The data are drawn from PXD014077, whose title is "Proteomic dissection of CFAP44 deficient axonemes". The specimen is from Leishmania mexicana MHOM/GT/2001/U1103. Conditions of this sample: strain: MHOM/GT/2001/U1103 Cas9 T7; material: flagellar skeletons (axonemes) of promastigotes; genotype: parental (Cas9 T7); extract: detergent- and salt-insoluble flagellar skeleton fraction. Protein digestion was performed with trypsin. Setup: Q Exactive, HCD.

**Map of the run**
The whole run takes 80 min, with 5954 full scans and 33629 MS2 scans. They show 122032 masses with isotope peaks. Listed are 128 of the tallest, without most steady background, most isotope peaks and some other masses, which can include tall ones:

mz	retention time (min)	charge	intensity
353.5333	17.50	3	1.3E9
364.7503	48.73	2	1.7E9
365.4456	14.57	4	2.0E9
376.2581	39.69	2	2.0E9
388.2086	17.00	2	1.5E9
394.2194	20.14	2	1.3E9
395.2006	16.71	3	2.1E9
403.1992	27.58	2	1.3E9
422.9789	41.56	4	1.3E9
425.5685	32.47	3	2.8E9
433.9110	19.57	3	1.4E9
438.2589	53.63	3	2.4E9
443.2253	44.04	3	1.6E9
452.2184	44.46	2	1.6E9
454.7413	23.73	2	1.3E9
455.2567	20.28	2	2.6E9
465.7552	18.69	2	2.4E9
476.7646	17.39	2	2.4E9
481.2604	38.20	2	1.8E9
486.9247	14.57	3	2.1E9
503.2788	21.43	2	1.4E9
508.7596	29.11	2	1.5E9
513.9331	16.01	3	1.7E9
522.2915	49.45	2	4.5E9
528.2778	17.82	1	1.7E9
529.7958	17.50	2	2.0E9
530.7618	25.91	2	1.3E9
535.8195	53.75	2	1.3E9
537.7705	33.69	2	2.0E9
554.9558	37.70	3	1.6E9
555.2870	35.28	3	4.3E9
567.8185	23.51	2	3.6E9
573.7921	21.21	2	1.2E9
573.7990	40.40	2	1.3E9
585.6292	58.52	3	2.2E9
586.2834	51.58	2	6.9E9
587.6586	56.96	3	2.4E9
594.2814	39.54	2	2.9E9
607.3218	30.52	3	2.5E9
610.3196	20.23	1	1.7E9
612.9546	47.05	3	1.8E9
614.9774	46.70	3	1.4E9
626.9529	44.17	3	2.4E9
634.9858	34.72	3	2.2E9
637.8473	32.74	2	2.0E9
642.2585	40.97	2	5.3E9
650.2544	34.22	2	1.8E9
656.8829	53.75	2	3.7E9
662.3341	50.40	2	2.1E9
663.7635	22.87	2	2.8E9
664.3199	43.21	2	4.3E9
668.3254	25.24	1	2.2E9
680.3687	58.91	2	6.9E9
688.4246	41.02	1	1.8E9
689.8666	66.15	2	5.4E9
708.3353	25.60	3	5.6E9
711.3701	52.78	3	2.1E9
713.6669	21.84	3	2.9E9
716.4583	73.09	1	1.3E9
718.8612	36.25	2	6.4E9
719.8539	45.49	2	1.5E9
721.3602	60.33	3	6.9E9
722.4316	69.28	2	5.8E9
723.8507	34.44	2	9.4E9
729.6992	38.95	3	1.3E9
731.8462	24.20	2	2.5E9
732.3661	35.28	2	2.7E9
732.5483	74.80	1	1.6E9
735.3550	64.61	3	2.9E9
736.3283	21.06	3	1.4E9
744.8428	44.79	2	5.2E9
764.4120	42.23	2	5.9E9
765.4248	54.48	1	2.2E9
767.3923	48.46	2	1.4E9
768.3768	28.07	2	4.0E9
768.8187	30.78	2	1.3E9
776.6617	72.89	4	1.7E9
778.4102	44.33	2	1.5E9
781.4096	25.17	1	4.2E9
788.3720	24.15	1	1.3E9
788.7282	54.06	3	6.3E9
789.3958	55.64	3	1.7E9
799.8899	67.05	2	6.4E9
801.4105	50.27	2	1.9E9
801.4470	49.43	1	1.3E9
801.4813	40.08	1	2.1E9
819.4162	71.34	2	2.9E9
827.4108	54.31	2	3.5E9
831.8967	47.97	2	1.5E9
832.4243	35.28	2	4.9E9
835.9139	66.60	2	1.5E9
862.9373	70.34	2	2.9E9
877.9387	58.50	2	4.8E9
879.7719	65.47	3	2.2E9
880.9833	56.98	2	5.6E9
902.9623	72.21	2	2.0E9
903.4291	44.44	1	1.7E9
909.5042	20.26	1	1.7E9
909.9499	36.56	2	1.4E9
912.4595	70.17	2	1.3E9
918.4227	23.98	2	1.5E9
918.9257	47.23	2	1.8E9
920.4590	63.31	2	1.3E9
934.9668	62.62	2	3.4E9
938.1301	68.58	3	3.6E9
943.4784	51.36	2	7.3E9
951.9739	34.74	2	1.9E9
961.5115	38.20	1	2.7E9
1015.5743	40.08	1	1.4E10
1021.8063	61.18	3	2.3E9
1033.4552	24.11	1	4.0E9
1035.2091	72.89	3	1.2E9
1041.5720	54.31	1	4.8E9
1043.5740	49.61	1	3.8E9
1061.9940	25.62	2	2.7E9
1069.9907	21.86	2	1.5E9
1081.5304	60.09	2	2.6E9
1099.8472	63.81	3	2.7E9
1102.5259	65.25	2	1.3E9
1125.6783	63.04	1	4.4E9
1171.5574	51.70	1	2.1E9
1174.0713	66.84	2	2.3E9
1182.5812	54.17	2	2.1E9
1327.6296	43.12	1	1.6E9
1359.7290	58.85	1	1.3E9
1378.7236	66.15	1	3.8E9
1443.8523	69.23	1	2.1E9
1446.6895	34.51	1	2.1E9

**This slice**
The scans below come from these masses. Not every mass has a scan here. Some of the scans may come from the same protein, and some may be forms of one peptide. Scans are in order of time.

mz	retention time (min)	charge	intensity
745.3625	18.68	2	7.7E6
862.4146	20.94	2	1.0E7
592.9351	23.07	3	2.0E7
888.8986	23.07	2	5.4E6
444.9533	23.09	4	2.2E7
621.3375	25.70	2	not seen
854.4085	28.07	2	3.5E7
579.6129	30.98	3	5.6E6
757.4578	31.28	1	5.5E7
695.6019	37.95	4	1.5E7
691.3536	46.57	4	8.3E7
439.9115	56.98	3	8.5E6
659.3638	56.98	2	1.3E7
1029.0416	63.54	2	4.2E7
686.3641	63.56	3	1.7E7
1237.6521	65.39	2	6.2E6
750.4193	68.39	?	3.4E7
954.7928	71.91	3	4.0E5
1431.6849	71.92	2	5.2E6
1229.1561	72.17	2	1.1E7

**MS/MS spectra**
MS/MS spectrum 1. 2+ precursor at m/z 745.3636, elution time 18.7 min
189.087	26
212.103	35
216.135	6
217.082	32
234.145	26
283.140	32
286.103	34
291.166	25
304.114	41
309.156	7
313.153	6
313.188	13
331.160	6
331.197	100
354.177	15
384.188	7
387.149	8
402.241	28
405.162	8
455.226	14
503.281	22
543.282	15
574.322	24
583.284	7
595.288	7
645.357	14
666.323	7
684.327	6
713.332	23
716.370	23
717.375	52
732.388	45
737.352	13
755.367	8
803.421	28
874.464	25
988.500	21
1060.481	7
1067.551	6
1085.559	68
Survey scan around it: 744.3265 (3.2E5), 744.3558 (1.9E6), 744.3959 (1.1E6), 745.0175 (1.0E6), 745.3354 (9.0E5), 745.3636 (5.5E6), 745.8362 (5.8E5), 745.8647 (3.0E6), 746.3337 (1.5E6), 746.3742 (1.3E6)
Annotated peaks: y2 = 234.145, y3 = 331.197, y5 = 503.281, y6 = 574.322, y7 = 645.357, y8 = 732.388, y9 = 803.421, y10 = 874.464, y11 = 988.500, y12 = 1085.559, y12++ = 543.282, b2 = 189.087, b3 = 304.114, b4 = 405.162, y2-H2O = 216.135, y3-H2O = 313.188, y12-H2O = 1067.551, b3-H2O = 286.103, b4-H2O = 387.149, int(PN) = 212.103, int(DT) = 217.082, int(PNA) = 283.140, int(TPN) = 313.153, int(SAAT) = 331.160, int(PNAA) = 354.177, int(TPNA) = 384.188
Best hit: TSDTPNAASAATAPSK
Certainty: 0.99
From: Uncharacterized protein (LMXM_08_0380, E9AMB7)

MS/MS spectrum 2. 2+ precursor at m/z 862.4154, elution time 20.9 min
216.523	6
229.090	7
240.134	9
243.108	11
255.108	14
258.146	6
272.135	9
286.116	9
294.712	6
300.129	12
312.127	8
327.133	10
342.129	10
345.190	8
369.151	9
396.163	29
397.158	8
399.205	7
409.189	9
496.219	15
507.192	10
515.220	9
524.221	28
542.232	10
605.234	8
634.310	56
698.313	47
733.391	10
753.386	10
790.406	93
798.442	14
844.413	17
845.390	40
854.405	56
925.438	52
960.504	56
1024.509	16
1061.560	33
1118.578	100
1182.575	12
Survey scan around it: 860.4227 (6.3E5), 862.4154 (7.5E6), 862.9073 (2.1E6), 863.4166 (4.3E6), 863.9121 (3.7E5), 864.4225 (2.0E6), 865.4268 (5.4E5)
Annotated peaks: y3 = 409.189, y4 = 496.219, y6 = 698.313, y8 = 854.405, y9 = 925.438, y10 = 1024.509, y12 = 1182.575, b4 = 243.108, b5 = 300.129, b8 = 542.232, y3-CH4SO = 345.190, y6-CH4SO = 634.310, y8-CH4SO = 790.406, y10-CH4SO = 960.504, y11-CH4SO = 1061.560, y12-CH4SO = 1118.578, b7-H2O = 396.163, b8-H2O = 524.221, a5 = 272.135, int(GTV-H2O) = 240.134, int(GTV) = 258.146
Best hit: AGGGGGGQGTVAGVTTSSM(+15.99)R
Certainty: 0.90
From: Uncharacterized protein (LMXM_14_1220, E9APW9)

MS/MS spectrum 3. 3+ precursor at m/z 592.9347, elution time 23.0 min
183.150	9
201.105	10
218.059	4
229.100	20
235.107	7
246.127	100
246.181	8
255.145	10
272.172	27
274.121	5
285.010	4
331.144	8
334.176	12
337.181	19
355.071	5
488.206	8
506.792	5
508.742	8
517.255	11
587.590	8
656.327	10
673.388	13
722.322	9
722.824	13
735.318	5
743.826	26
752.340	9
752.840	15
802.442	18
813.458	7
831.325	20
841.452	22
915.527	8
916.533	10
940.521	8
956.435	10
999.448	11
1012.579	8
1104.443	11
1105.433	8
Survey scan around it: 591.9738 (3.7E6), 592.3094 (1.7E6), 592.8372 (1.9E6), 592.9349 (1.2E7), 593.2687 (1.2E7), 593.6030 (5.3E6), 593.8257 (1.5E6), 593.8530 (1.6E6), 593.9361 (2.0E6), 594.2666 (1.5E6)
Annotated peaks: y2 = 272.172, y5++ = 337.181, y8++ = 508.742, y12++ = 752.340, b2 = 274.121, b3 = 331.144, b9 = 1104.443, y2-NH3 = 255.145, y5-NH3 = 656.327, y8-NH3 = 999.448, y12-NH3++ = 743.826, a2 = 246.127, int(PM-CO) = 201.105, int(GC(+57.02)) = 218.059, int(PM) = 229.100, int(GC(+57.02)NR) = 488.206, y12++ isotope = 752.840
Best hit: C(+57.02)LGC(+57.02)NRPMDNMRPR
Certainty: 0.90
From: Uncharacterized protein (LMXM_14_1220, E9APW9)

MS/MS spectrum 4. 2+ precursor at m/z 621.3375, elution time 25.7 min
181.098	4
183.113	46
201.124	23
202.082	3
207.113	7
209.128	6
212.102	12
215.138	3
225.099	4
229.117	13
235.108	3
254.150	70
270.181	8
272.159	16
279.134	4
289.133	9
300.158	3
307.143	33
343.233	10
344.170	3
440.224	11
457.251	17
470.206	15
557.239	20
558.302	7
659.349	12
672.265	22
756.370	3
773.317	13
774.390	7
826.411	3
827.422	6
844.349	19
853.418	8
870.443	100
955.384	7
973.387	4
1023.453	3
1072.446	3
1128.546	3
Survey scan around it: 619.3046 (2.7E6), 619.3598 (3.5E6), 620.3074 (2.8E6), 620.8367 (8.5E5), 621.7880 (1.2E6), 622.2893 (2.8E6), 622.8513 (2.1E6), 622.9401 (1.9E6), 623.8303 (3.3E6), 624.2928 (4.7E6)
Annotated peaks: y4 = 457.251, y5 = 558.302, y6 = 659.349, y8 = 870.443, b2 = 201.124, b3 = 272.159, y4-NH3 = 440.224, y7-NH3 = 756.370, y8-NH3 = 853.418, b2-H2O = 183.113, b3-H2O = 254.150, int(PN) = 212.102, int(TTP) = 300.158
Best hit: LSAVPNTTPNAR isolated at M+1
Certainty: 0.99
From: Uncharacterized protein (LMXM_08_0380, E9AMB7)

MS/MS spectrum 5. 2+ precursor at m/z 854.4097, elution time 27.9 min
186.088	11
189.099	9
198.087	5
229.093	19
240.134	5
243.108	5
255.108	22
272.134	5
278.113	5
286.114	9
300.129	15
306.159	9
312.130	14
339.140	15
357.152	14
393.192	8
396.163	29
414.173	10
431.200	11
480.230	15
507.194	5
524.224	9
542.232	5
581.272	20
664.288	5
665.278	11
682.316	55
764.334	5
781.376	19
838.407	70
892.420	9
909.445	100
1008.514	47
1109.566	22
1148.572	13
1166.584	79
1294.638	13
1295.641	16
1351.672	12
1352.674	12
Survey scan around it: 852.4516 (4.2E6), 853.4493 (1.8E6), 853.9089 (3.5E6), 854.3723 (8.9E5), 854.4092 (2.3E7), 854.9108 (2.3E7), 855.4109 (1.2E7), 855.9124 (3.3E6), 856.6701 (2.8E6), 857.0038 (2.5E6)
Compared with scan 2, this peptide measures about 16.01 Da lighter. Shared peaks include scan 2's b4, b5 and b8. Moved by the same mass: scan 2's y6 to 682.316, y8 to 838.407, y9 to 909.445, y10 to 1008.514, y12 to 1166.584.
Annotated peaks: y2 = 306.159, y3 = 393.192, y4 = 480.230, y5 = 581.272, y6 = 682.316, y8 = 838.407, y9 = 909.445, y10 = 1008.514, y11 = 1109.566, y12 = 1166.584, y13 = 1294.638, y14 = 1351.672, b3 = 186.088, b4 = 243.108, b5 = 300.129, b6 = 357.152, b7 = 414.173, b8 = 542.232, y9-NH3 = 892.420, y12-H2O = 1148.572, b6-H2O = 339.140, b7-H2O = 396.163, b8-H2O = 524.224, a5 = 272.134, int(GGGG) = 229.093, y13 isotope = 1295.641, y14 isotope = 1352.674
Best hit: AGGGGGGQGTVAGVTTSSMR
Certainty: 0.99
From: Uncharacterized protein (LMXM_14_1220, E9APW9)

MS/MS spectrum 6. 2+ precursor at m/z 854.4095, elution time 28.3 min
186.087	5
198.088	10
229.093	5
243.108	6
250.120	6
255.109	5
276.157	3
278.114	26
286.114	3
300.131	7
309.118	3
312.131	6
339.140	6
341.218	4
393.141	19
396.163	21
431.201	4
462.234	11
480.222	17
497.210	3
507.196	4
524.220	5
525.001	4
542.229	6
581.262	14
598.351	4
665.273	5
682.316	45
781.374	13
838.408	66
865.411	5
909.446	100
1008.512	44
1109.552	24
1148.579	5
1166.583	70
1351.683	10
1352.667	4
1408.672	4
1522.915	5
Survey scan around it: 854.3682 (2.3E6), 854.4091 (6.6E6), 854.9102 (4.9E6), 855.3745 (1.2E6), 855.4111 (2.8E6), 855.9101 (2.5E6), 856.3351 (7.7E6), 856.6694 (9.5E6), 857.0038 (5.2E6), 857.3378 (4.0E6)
The same precursor as scan 5 and at about the same time. Recurring here: scan 5's y4, y5, y6, y8, y9, y10, y11 and y12.
Annotated peaks: y4 = 480.222, y5 = 581.262, y6 = 682.316, y7 = 781.374, y8 = 838.408, y9 = 909.446, y10 = 1008.512, y11 = 1109.552, y12 = 1166.583, y15 = 1408.672, b3 = 186.087, b4 = 243.108, b5 = 300.131, b8 = 542.229, y12-H2O = 1148.579, b6-H2O = 339.140, b7-H2O = 396.163, b8-H2O = 524.220, int(GGGG) = 229.093
Best hit: AGGGGGGQGTVAGVTTSSMR
Certainty: 0.99
From: Uncharacterized protein (LMXM_14_1220, E9APW9)

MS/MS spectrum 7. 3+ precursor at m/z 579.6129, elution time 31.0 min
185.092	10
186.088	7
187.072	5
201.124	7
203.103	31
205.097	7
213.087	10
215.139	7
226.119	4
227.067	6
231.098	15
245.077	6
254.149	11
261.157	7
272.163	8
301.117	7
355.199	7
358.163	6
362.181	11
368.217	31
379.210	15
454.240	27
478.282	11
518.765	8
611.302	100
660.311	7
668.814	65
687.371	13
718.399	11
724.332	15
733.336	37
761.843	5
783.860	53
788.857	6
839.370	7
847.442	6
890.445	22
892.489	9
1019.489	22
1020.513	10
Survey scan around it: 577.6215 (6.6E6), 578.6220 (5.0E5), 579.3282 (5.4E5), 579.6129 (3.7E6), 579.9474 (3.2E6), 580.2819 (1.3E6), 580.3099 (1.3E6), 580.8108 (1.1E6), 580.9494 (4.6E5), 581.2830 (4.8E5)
Annotated peaks: y3 = 379.210, y4 = 478.282, y6++ = 368.217, y8++ = 454.240, y9++ = 518.765, y11++ = 611.302, y12++ = 668.814, y13++ = 733.336, y14++ = 783.860, b3 = 272.163, y3-NH3 = 362.181, y6-NH3 = 718.399, y8-NH3 = 890.445, y9-NH3 = 1019.489, y12-NH3++ = 660.311, y13-H2O++ = 724.332, b3-H2O = 254.149, int(GQ) = 186.088, int(EG) = 187.072, int(TV) = 201.124, int(TE-CO) = 203.103, int(GF) = 205.097, int(TE-H2O) = 213.087, int(LT) = 215.139, int(ED-H2O) = 227.067, int(TE) = 231.098, int(ED) = 245.077, int(DGQ) = 301.117
Best hit: GLTEDGQEGDRTVGFR
Certainty: 0.99
From: Uncharacterized protein (LMXM_28_0310, E9AZJ2)

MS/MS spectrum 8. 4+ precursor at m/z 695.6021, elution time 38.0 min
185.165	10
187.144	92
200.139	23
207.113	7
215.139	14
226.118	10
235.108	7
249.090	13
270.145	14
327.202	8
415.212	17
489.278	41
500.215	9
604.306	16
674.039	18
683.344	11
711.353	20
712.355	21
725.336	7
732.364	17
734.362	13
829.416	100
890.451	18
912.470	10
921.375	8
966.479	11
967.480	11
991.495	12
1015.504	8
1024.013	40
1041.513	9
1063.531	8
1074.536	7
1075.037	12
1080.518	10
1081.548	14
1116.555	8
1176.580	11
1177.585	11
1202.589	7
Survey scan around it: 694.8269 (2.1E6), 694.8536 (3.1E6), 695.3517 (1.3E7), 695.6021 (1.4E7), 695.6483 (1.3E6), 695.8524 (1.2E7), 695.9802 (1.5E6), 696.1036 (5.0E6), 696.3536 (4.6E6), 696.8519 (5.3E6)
Annotated peaks: y4 = 489.278, y5 = 604.306, y7++ = 415.212, y8 = 966.479, y9 = 1080.518, y18++ = 1074.536, b2 = 215.139, b7 = 732.364, b8 = 829.416, b18++ = 1024.013, b21++ = 1202.589, b18-NH3++ = 1015.504, a2 = 187.144, int(PQ) = 226.118, int(TM(+15.99)) = 249.090, int(PAT) = 270.145, y8 isotope = 967.480, y18++ isotope = 1075.037
Best hit: TLPATM(+15.99)TPFLNRNPQNHPQDNVTR isolated at M+1
Certainty: 0.90
From: Uncharacterized protein (LMXM_14_1220, E9APW9)

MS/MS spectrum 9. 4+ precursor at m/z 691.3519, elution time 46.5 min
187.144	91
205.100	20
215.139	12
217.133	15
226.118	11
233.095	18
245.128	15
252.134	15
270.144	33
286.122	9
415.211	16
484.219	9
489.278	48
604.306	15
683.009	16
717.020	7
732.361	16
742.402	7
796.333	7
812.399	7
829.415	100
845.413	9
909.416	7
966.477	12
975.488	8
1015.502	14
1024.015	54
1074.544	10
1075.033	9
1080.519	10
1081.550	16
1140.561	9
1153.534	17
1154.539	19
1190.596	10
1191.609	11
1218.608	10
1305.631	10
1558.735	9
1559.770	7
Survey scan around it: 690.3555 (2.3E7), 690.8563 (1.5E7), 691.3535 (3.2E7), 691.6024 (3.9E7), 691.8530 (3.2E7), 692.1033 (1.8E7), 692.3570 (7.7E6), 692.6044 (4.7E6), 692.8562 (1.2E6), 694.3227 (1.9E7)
Annotated peaks: y4 = 489.278, y5 = 604.306, y6 = 732.361, y7 = 829.415, y7++ = 415.211, y8 = 966.477, y9 = 1080.519, y11 = 1305.631, y14++ = 845.413, y16++ = 975.488, y17++ = 1024.015, y17+++ = 683.009, y18++ = 1074.544, b2 = 215.139, y13-NH3 = 1558.735, y17-NH3++ = 1015.502, a2 = 187.144, int(TM-CO) = 205.100, int(PF-CO) = 217.133, int(PQ) = 226.118, int(TM) = 233.095, int(PF) = 245.128, int(PAT-H2O) = 252.134, int(PAT) = 270.144, int(PFLNRN) = 742.402
Best hit: TLPATMTPFLNRNPQNHPQDNVTR
Certainty: 0.99
From: Uncharacterized protein (LMXM_14_1220, E9APW9)

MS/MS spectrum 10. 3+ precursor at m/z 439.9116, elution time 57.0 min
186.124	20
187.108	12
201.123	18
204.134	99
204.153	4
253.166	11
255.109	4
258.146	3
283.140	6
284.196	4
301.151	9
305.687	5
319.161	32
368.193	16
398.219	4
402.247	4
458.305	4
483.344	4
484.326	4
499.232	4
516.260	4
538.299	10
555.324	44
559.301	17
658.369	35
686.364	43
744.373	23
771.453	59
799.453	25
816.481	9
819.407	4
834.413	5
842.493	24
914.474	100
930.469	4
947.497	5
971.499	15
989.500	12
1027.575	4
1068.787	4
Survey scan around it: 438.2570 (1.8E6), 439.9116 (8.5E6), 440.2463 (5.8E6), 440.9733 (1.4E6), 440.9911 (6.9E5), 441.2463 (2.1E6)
Annotated peaks: y2 = 204.134, y3 = 319.161, y7 = 834.413, y8 = 947.497, y10++ = 559.301, b2 = 201.123, b3 = 258.146, y2-H2O = 186.124, y2-NH3 = 187.108, y3-H2O = 301.151, y8-NH3 = 930.469, int(LGI) = 284.196, int(LRDM) = 516.260
Best hit: SLGILRDMIDGK
Certainty: 0.99
From: Uncharacterized protein (LMXM_14_1220, E9APW9)

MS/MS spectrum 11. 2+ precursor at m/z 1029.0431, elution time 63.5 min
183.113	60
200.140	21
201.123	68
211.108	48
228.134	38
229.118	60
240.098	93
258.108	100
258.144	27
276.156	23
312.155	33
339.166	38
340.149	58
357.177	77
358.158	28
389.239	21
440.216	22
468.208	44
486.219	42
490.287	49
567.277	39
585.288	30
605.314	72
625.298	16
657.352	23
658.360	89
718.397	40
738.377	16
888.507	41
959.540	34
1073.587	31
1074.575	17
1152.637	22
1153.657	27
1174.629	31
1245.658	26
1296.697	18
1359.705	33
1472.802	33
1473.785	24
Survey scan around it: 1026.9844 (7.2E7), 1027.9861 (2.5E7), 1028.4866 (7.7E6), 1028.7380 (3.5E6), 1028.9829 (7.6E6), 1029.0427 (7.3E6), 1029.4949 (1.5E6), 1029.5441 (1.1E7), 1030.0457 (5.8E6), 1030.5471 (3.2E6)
Annotated peaks: y2 = 276.156, y3 = 389.239, y4 = 490.287, y5 = 605.314, y6 = 718.397, y8 = 888.507, y9 = 959.540, y10 = 1073.587, y11 = 1174.629, y12 = 1245.658, y13 = 1359.705, y14 = 1472.802, b2 = 229.118, b3 = 358.158, b4 = 486.219, b5 = 585.288, y2-H2O = 258.144, b2-H2O = 211.108, b3-H2O = 340.149, b4-H2O = 468.208, b5-H2O = 567.277, a2 = 201.123, int(QV-CO) = 200.140, int(QV) = 228.134, int(EQ-H2O) = 240.098, int(EQ) = 258.108, int(VEQ-H2O) = 339.166, int(VEQ) = 357.177
Best hit: EVEQVLNATNAGLIDTLEK
Certainty: 0.99
From: Uncharacterized protein (LMXM_14_1220, E9APW9)

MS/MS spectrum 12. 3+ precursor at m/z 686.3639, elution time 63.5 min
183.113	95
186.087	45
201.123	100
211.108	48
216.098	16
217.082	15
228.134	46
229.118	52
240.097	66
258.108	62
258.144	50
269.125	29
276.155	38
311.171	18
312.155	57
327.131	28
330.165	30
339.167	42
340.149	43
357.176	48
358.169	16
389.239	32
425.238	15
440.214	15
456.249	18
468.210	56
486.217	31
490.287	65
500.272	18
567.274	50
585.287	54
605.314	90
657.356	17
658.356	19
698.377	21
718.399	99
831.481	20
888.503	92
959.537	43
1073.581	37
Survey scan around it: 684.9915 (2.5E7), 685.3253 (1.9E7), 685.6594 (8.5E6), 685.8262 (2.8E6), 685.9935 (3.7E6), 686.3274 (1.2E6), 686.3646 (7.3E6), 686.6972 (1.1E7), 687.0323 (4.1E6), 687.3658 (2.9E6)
The same neutral mass as scan 11, in a different charge state and at about the same time. Shared peaks include scan 11's y2, y3, y4, y5, y6, y8, y9 and y10.
Annotated peaks: y2 = 276.155, y3 = 389.239, y4 = 490.287, y5 = 605.314, y6 = 718.399, y7 = 831.481, y8 = 888.503, y9 = 959.537, y10 = 1073.581, b2 = 229.118, b4 = 486.217, b5 = 585.287, b6 = 698.377, y2-H2O = 258.144, b2-H2O = 211.108, b3-H2O = 340.149, b4-H2O = 468.210, b5-H2O = 567.274, a2 = 201.123, a3 = 330.165, int(NA) = 186.087, int(TN) = 216.098, int(DT) = 217.082, int(QV) = 228.134, int(EQ-H2O) = 240.097, int(EQ) = 258.108, int(VEQ-H2O) = 339.167, int(VEQ) = 357.176, int(ATNA) = 358.169
Best hit: EVEQVLNATNAGLIDTLEK
Certainty: 0.99
From: Uncharacterized protein (LMXM_14_1220, E9APW9)

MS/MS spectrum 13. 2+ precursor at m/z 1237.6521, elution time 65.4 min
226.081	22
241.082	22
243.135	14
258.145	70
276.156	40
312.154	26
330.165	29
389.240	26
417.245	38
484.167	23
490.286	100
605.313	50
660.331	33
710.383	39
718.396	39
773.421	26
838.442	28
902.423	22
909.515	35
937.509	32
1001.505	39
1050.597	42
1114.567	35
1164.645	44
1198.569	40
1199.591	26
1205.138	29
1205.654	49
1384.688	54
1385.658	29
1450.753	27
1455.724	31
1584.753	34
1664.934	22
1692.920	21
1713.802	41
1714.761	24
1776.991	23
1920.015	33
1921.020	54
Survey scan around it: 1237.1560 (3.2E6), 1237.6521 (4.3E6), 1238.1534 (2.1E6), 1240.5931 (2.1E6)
Annotated peaks: y2 = 276.156, y3 = 389.240, y4 = 490.286, y5 = 605.313, y6 = 718.396, b8 = 1001.505, y2-H2O = 258.145, b6-CH4SO = 710.383, b7-CH4SO = 838.442, b8-CH4SO = 937.509, b9-CH4SO = 1050.597, b13-CH4SO = 1450.753, b18-CH4SO = 1920.015, int(IDT-H2O) = 312.154, int(IDT) = 330.165, b18-CH4SO isotope = 1921.020
Best hit: LM(+15.99)REVEQVLNATNAGLIDTLEK isolated at M+1
Certainty: 0.85
From: Uncharacterized protein (LMXM_14_1220, E9APW9)

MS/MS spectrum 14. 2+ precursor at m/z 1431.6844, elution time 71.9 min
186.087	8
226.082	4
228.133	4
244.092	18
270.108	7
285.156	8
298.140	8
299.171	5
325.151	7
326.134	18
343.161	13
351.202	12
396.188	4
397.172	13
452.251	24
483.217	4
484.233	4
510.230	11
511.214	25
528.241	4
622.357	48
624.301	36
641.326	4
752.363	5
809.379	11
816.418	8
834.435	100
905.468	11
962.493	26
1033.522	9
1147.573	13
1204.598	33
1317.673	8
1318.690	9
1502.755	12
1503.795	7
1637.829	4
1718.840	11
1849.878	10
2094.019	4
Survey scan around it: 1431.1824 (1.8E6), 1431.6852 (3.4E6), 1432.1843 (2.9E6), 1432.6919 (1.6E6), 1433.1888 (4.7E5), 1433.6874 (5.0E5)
Annotated peaks: y3 = 351.202, y4 = 452.251, y6 = 622.357, y8 = 834.435, y9 = 905.468, y10 = 962.493, y11 = 1033.522, y13 = 1147.573, y14 = 1204.598, y15 = 1317.673, y17 = 1502.755, y19 = 1718.840, y20 = 1849.878, b2 = 244.092, b3 = 343.161, b5 = 528.241, b6 = 641.326, b2-H2O = 226.082, b3-H2O = 325.151, b3-NH3 = 326.134, b4-H2O = 396.188, b4-NH3 = 397.172, b5-H2O = 510.230, b5-NH3 = 511.214, b6-NH3 = 624.301, b7-NH3 = 752.363, b8-NH3 = 809.379, int(AN) = 186.087, int(NL) = 228.133, int(PDG) = 270.108, int(VAN) = 285.156, int(ANL) = 299.171
Best hit: QDVANLQGWMSEANIGGGAGAPDGLTGFK isolated at M+1
Certainty: 0.99
From: Uncharacterized protein (LMXM_14_1220, E9APW9)

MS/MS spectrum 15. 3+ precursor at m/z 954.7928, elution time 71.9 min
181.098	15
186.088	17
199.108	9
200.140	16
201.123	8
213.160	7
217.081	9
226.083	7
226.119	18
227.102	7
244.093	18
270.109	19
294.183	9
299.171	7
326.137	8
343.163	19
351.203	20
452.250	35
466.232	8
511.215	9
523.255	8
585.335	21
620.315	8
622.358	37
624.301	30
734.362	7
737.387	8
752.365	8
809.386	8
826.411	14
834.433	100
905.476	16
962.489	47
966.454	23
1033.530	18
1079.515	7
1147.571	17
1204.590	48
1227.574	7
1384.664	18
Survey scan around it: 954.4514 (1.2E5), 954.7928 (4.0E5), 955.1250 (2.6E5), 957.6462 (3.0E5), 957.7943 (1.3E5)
Annotated peaks: y2 = 294.183, y3 = 351.203, y4 = 452.250, y6 = 622.358, y7 = 737.387, y8 = 834.433, y9 = 905.476, y10 = 962.489, y11 = 1033.530, y13 = 1147.571, y14 = 1204.590, b2 = 244.093, b3 = 343.163, b8 = 826.411, b2-H2O = 226.083, b3-NH3 = 326.137, b5-NH3 = 511.215, b6-NH3 = 624.301, b7-NH3 = 752.365, b8-NH3 = 809.386, int(AN) = 186.088, int(SE) = 217.081, int(GAP) = 226.119, int(PDG) = 270.109, int(ANL) = 299.171
Best hit: QDVANLQGWMSEANIGGGAGAPDGLTGFK isolated at M+1
Certainty: 0.98
From: Uncharacterized protein (LMXM_14_1220, E9APW9)

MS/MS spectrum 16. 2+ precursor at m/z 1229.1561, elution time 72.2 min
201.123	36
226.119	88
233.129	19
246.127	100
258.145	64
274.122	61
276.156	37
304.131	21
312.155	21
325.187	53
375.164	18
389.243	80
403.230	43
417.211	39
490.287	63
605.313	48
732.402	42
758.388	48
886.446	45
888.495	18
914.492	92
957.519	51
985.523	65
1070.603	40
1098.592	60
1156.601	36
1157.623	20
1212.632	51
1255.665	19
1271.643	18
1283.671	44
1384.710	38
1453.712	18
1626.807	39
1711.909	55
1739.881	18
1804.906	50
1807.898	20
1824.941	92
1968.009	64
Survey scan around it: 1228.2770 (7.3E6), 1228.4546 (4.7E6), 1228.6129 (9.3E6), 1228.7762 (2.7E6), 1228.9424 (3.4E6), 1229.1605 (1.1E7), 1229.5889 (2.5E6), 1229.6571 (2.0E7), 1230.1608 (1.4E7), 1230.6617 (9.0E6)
Compared with scan 11, this peptide measures about 400.23 Da heavier. Recurring here: scan 11's y2, y3, y4, y5 and y8. Moved by the same mass: that scan's b3 to 758.388 (b6 here), b4 to 886.446 (b7 here), b5 to 985.523 (b8 here).
Annotated peaks: y2 = 276.156, y3 = 389.243, y4 = 490.287, y5 = 605.313, y8 = 888.495, b6 = 758.388, b7 = 886.446, b8 = 985.523, b9 = 1098.592, b10 = 1212.632, b11 = 1283.671, b12 = 1384.710, b15 = 1626.807, b16 = 1739.881, b18 = 1968.009, y2-H2O = 258.145, y11-H2O = 1156.601, y11-NH3 = 1157.623, a8 = 957.519, a9 = 1070.603, a16 = 1711.909
Best hit: LMREVEQVLNATNAGLIDTLEK
Certainty: 0.99
From: Uncharacterized protein (LMXM_14_1220, E9APW9)

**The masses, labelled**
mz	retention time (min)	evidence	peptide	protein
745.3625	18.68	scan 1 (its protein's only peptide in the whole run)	TSDTPNAASAATAPSK	Uncharacterized protein (E9AMB7) (rests on one peptide)
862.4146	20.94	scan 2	AGGGGGGQGTVAGVTTSSM(+15.99)R	Uncharacterized protein (E9APW9)
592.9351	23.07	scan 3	C(+57.02)LGC(+57.02)NRPMDNMRPR	Uncharacterized protein (E9APW9)
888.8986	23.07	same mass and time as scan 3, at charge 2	C(+57.02)LGC(+57.02)NRPMDNMRPR	Uncharacterized protein (E9APW9)
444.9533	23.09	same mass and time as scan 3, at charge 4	C(+57.02)LGC(+57.02)NRPMDNMRPR	Uncharacterized protein (E9APW9)
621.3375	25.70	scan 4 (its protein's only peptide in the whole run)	LSAVPNTTPNAR isolated at M+1	Uncharacterized protein (E9AMB7) (rests on one peptide)
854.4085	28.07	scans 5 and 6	AGGGGGGQGTVAGVTTSSMR	Uncharacterized protein (E9APW9)
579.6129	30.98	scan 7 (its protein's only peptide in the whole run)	GLTEDGQEGDRTVGFR	Uncharacterized protein (E9AZJ2) (rests on one peptide)
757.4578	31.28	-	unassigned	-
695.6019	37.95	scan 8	TLPATM(+15.99)TPFLNRNPQNHPQDNVTR isolated at M+1	Uncharacterized protein (E9APW9)
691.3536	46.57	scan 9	TLPATMTPFLNRNPQNHPQDNVTR	Uncharacterized protein (E9APW9)
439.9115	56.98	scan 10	SLGILRDMIDGK	Uncharacterized protein (E9APW9)
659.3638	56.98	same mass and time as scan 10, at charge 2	SLGILRDMIDGK	Uncharacterized protein (E9APW9)
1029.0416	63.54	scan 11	EVEQVLNATNAGLIDTLEK	Uncharacterized protein (E9APW9)
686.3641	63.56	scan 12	EVEQVLNATNAGLIDTLEK	Uncharacterized protein (E9APW9)
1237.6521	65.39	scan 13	LM(+15.99)REVEQVLNATNAGLIDTLEK isolated at M+1	Uncharacterized protein (E9APW9)
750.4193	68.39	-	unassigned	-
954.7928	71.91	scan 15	QDVANLQGWMSEANIGGGAGAPDGLTGFK isolated at M+1	Uncharacterized protein (E9APW9)
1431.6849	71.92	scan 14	QDVANLQGWMSEANIGGGAGAPDGLTGFK isolated at M+1	Uncharacterized protein (E9APW9)
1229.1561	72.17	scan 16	LMREVEQVLNATNAGLIDTLEK	Uncharacterized protein (E9APW9)

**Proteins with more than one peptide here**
- Scans 1 and 4: 2 peptides of Uncharacterized protein (LMXM_08_0380, E9AMB7). These scans cover residues 747-762 and 908-919 of its 1908 residues.
- Scans 2, 3, 5, 6, 8, 9, 10, 11, 12, 13, 14, 15 and 16: 7 peptides of Uncharacterized protein (LMXM_14_1220, E9APW9). These scans cover residues 775-808, 812-840, 844-881 and 892-911 of its 935 residues.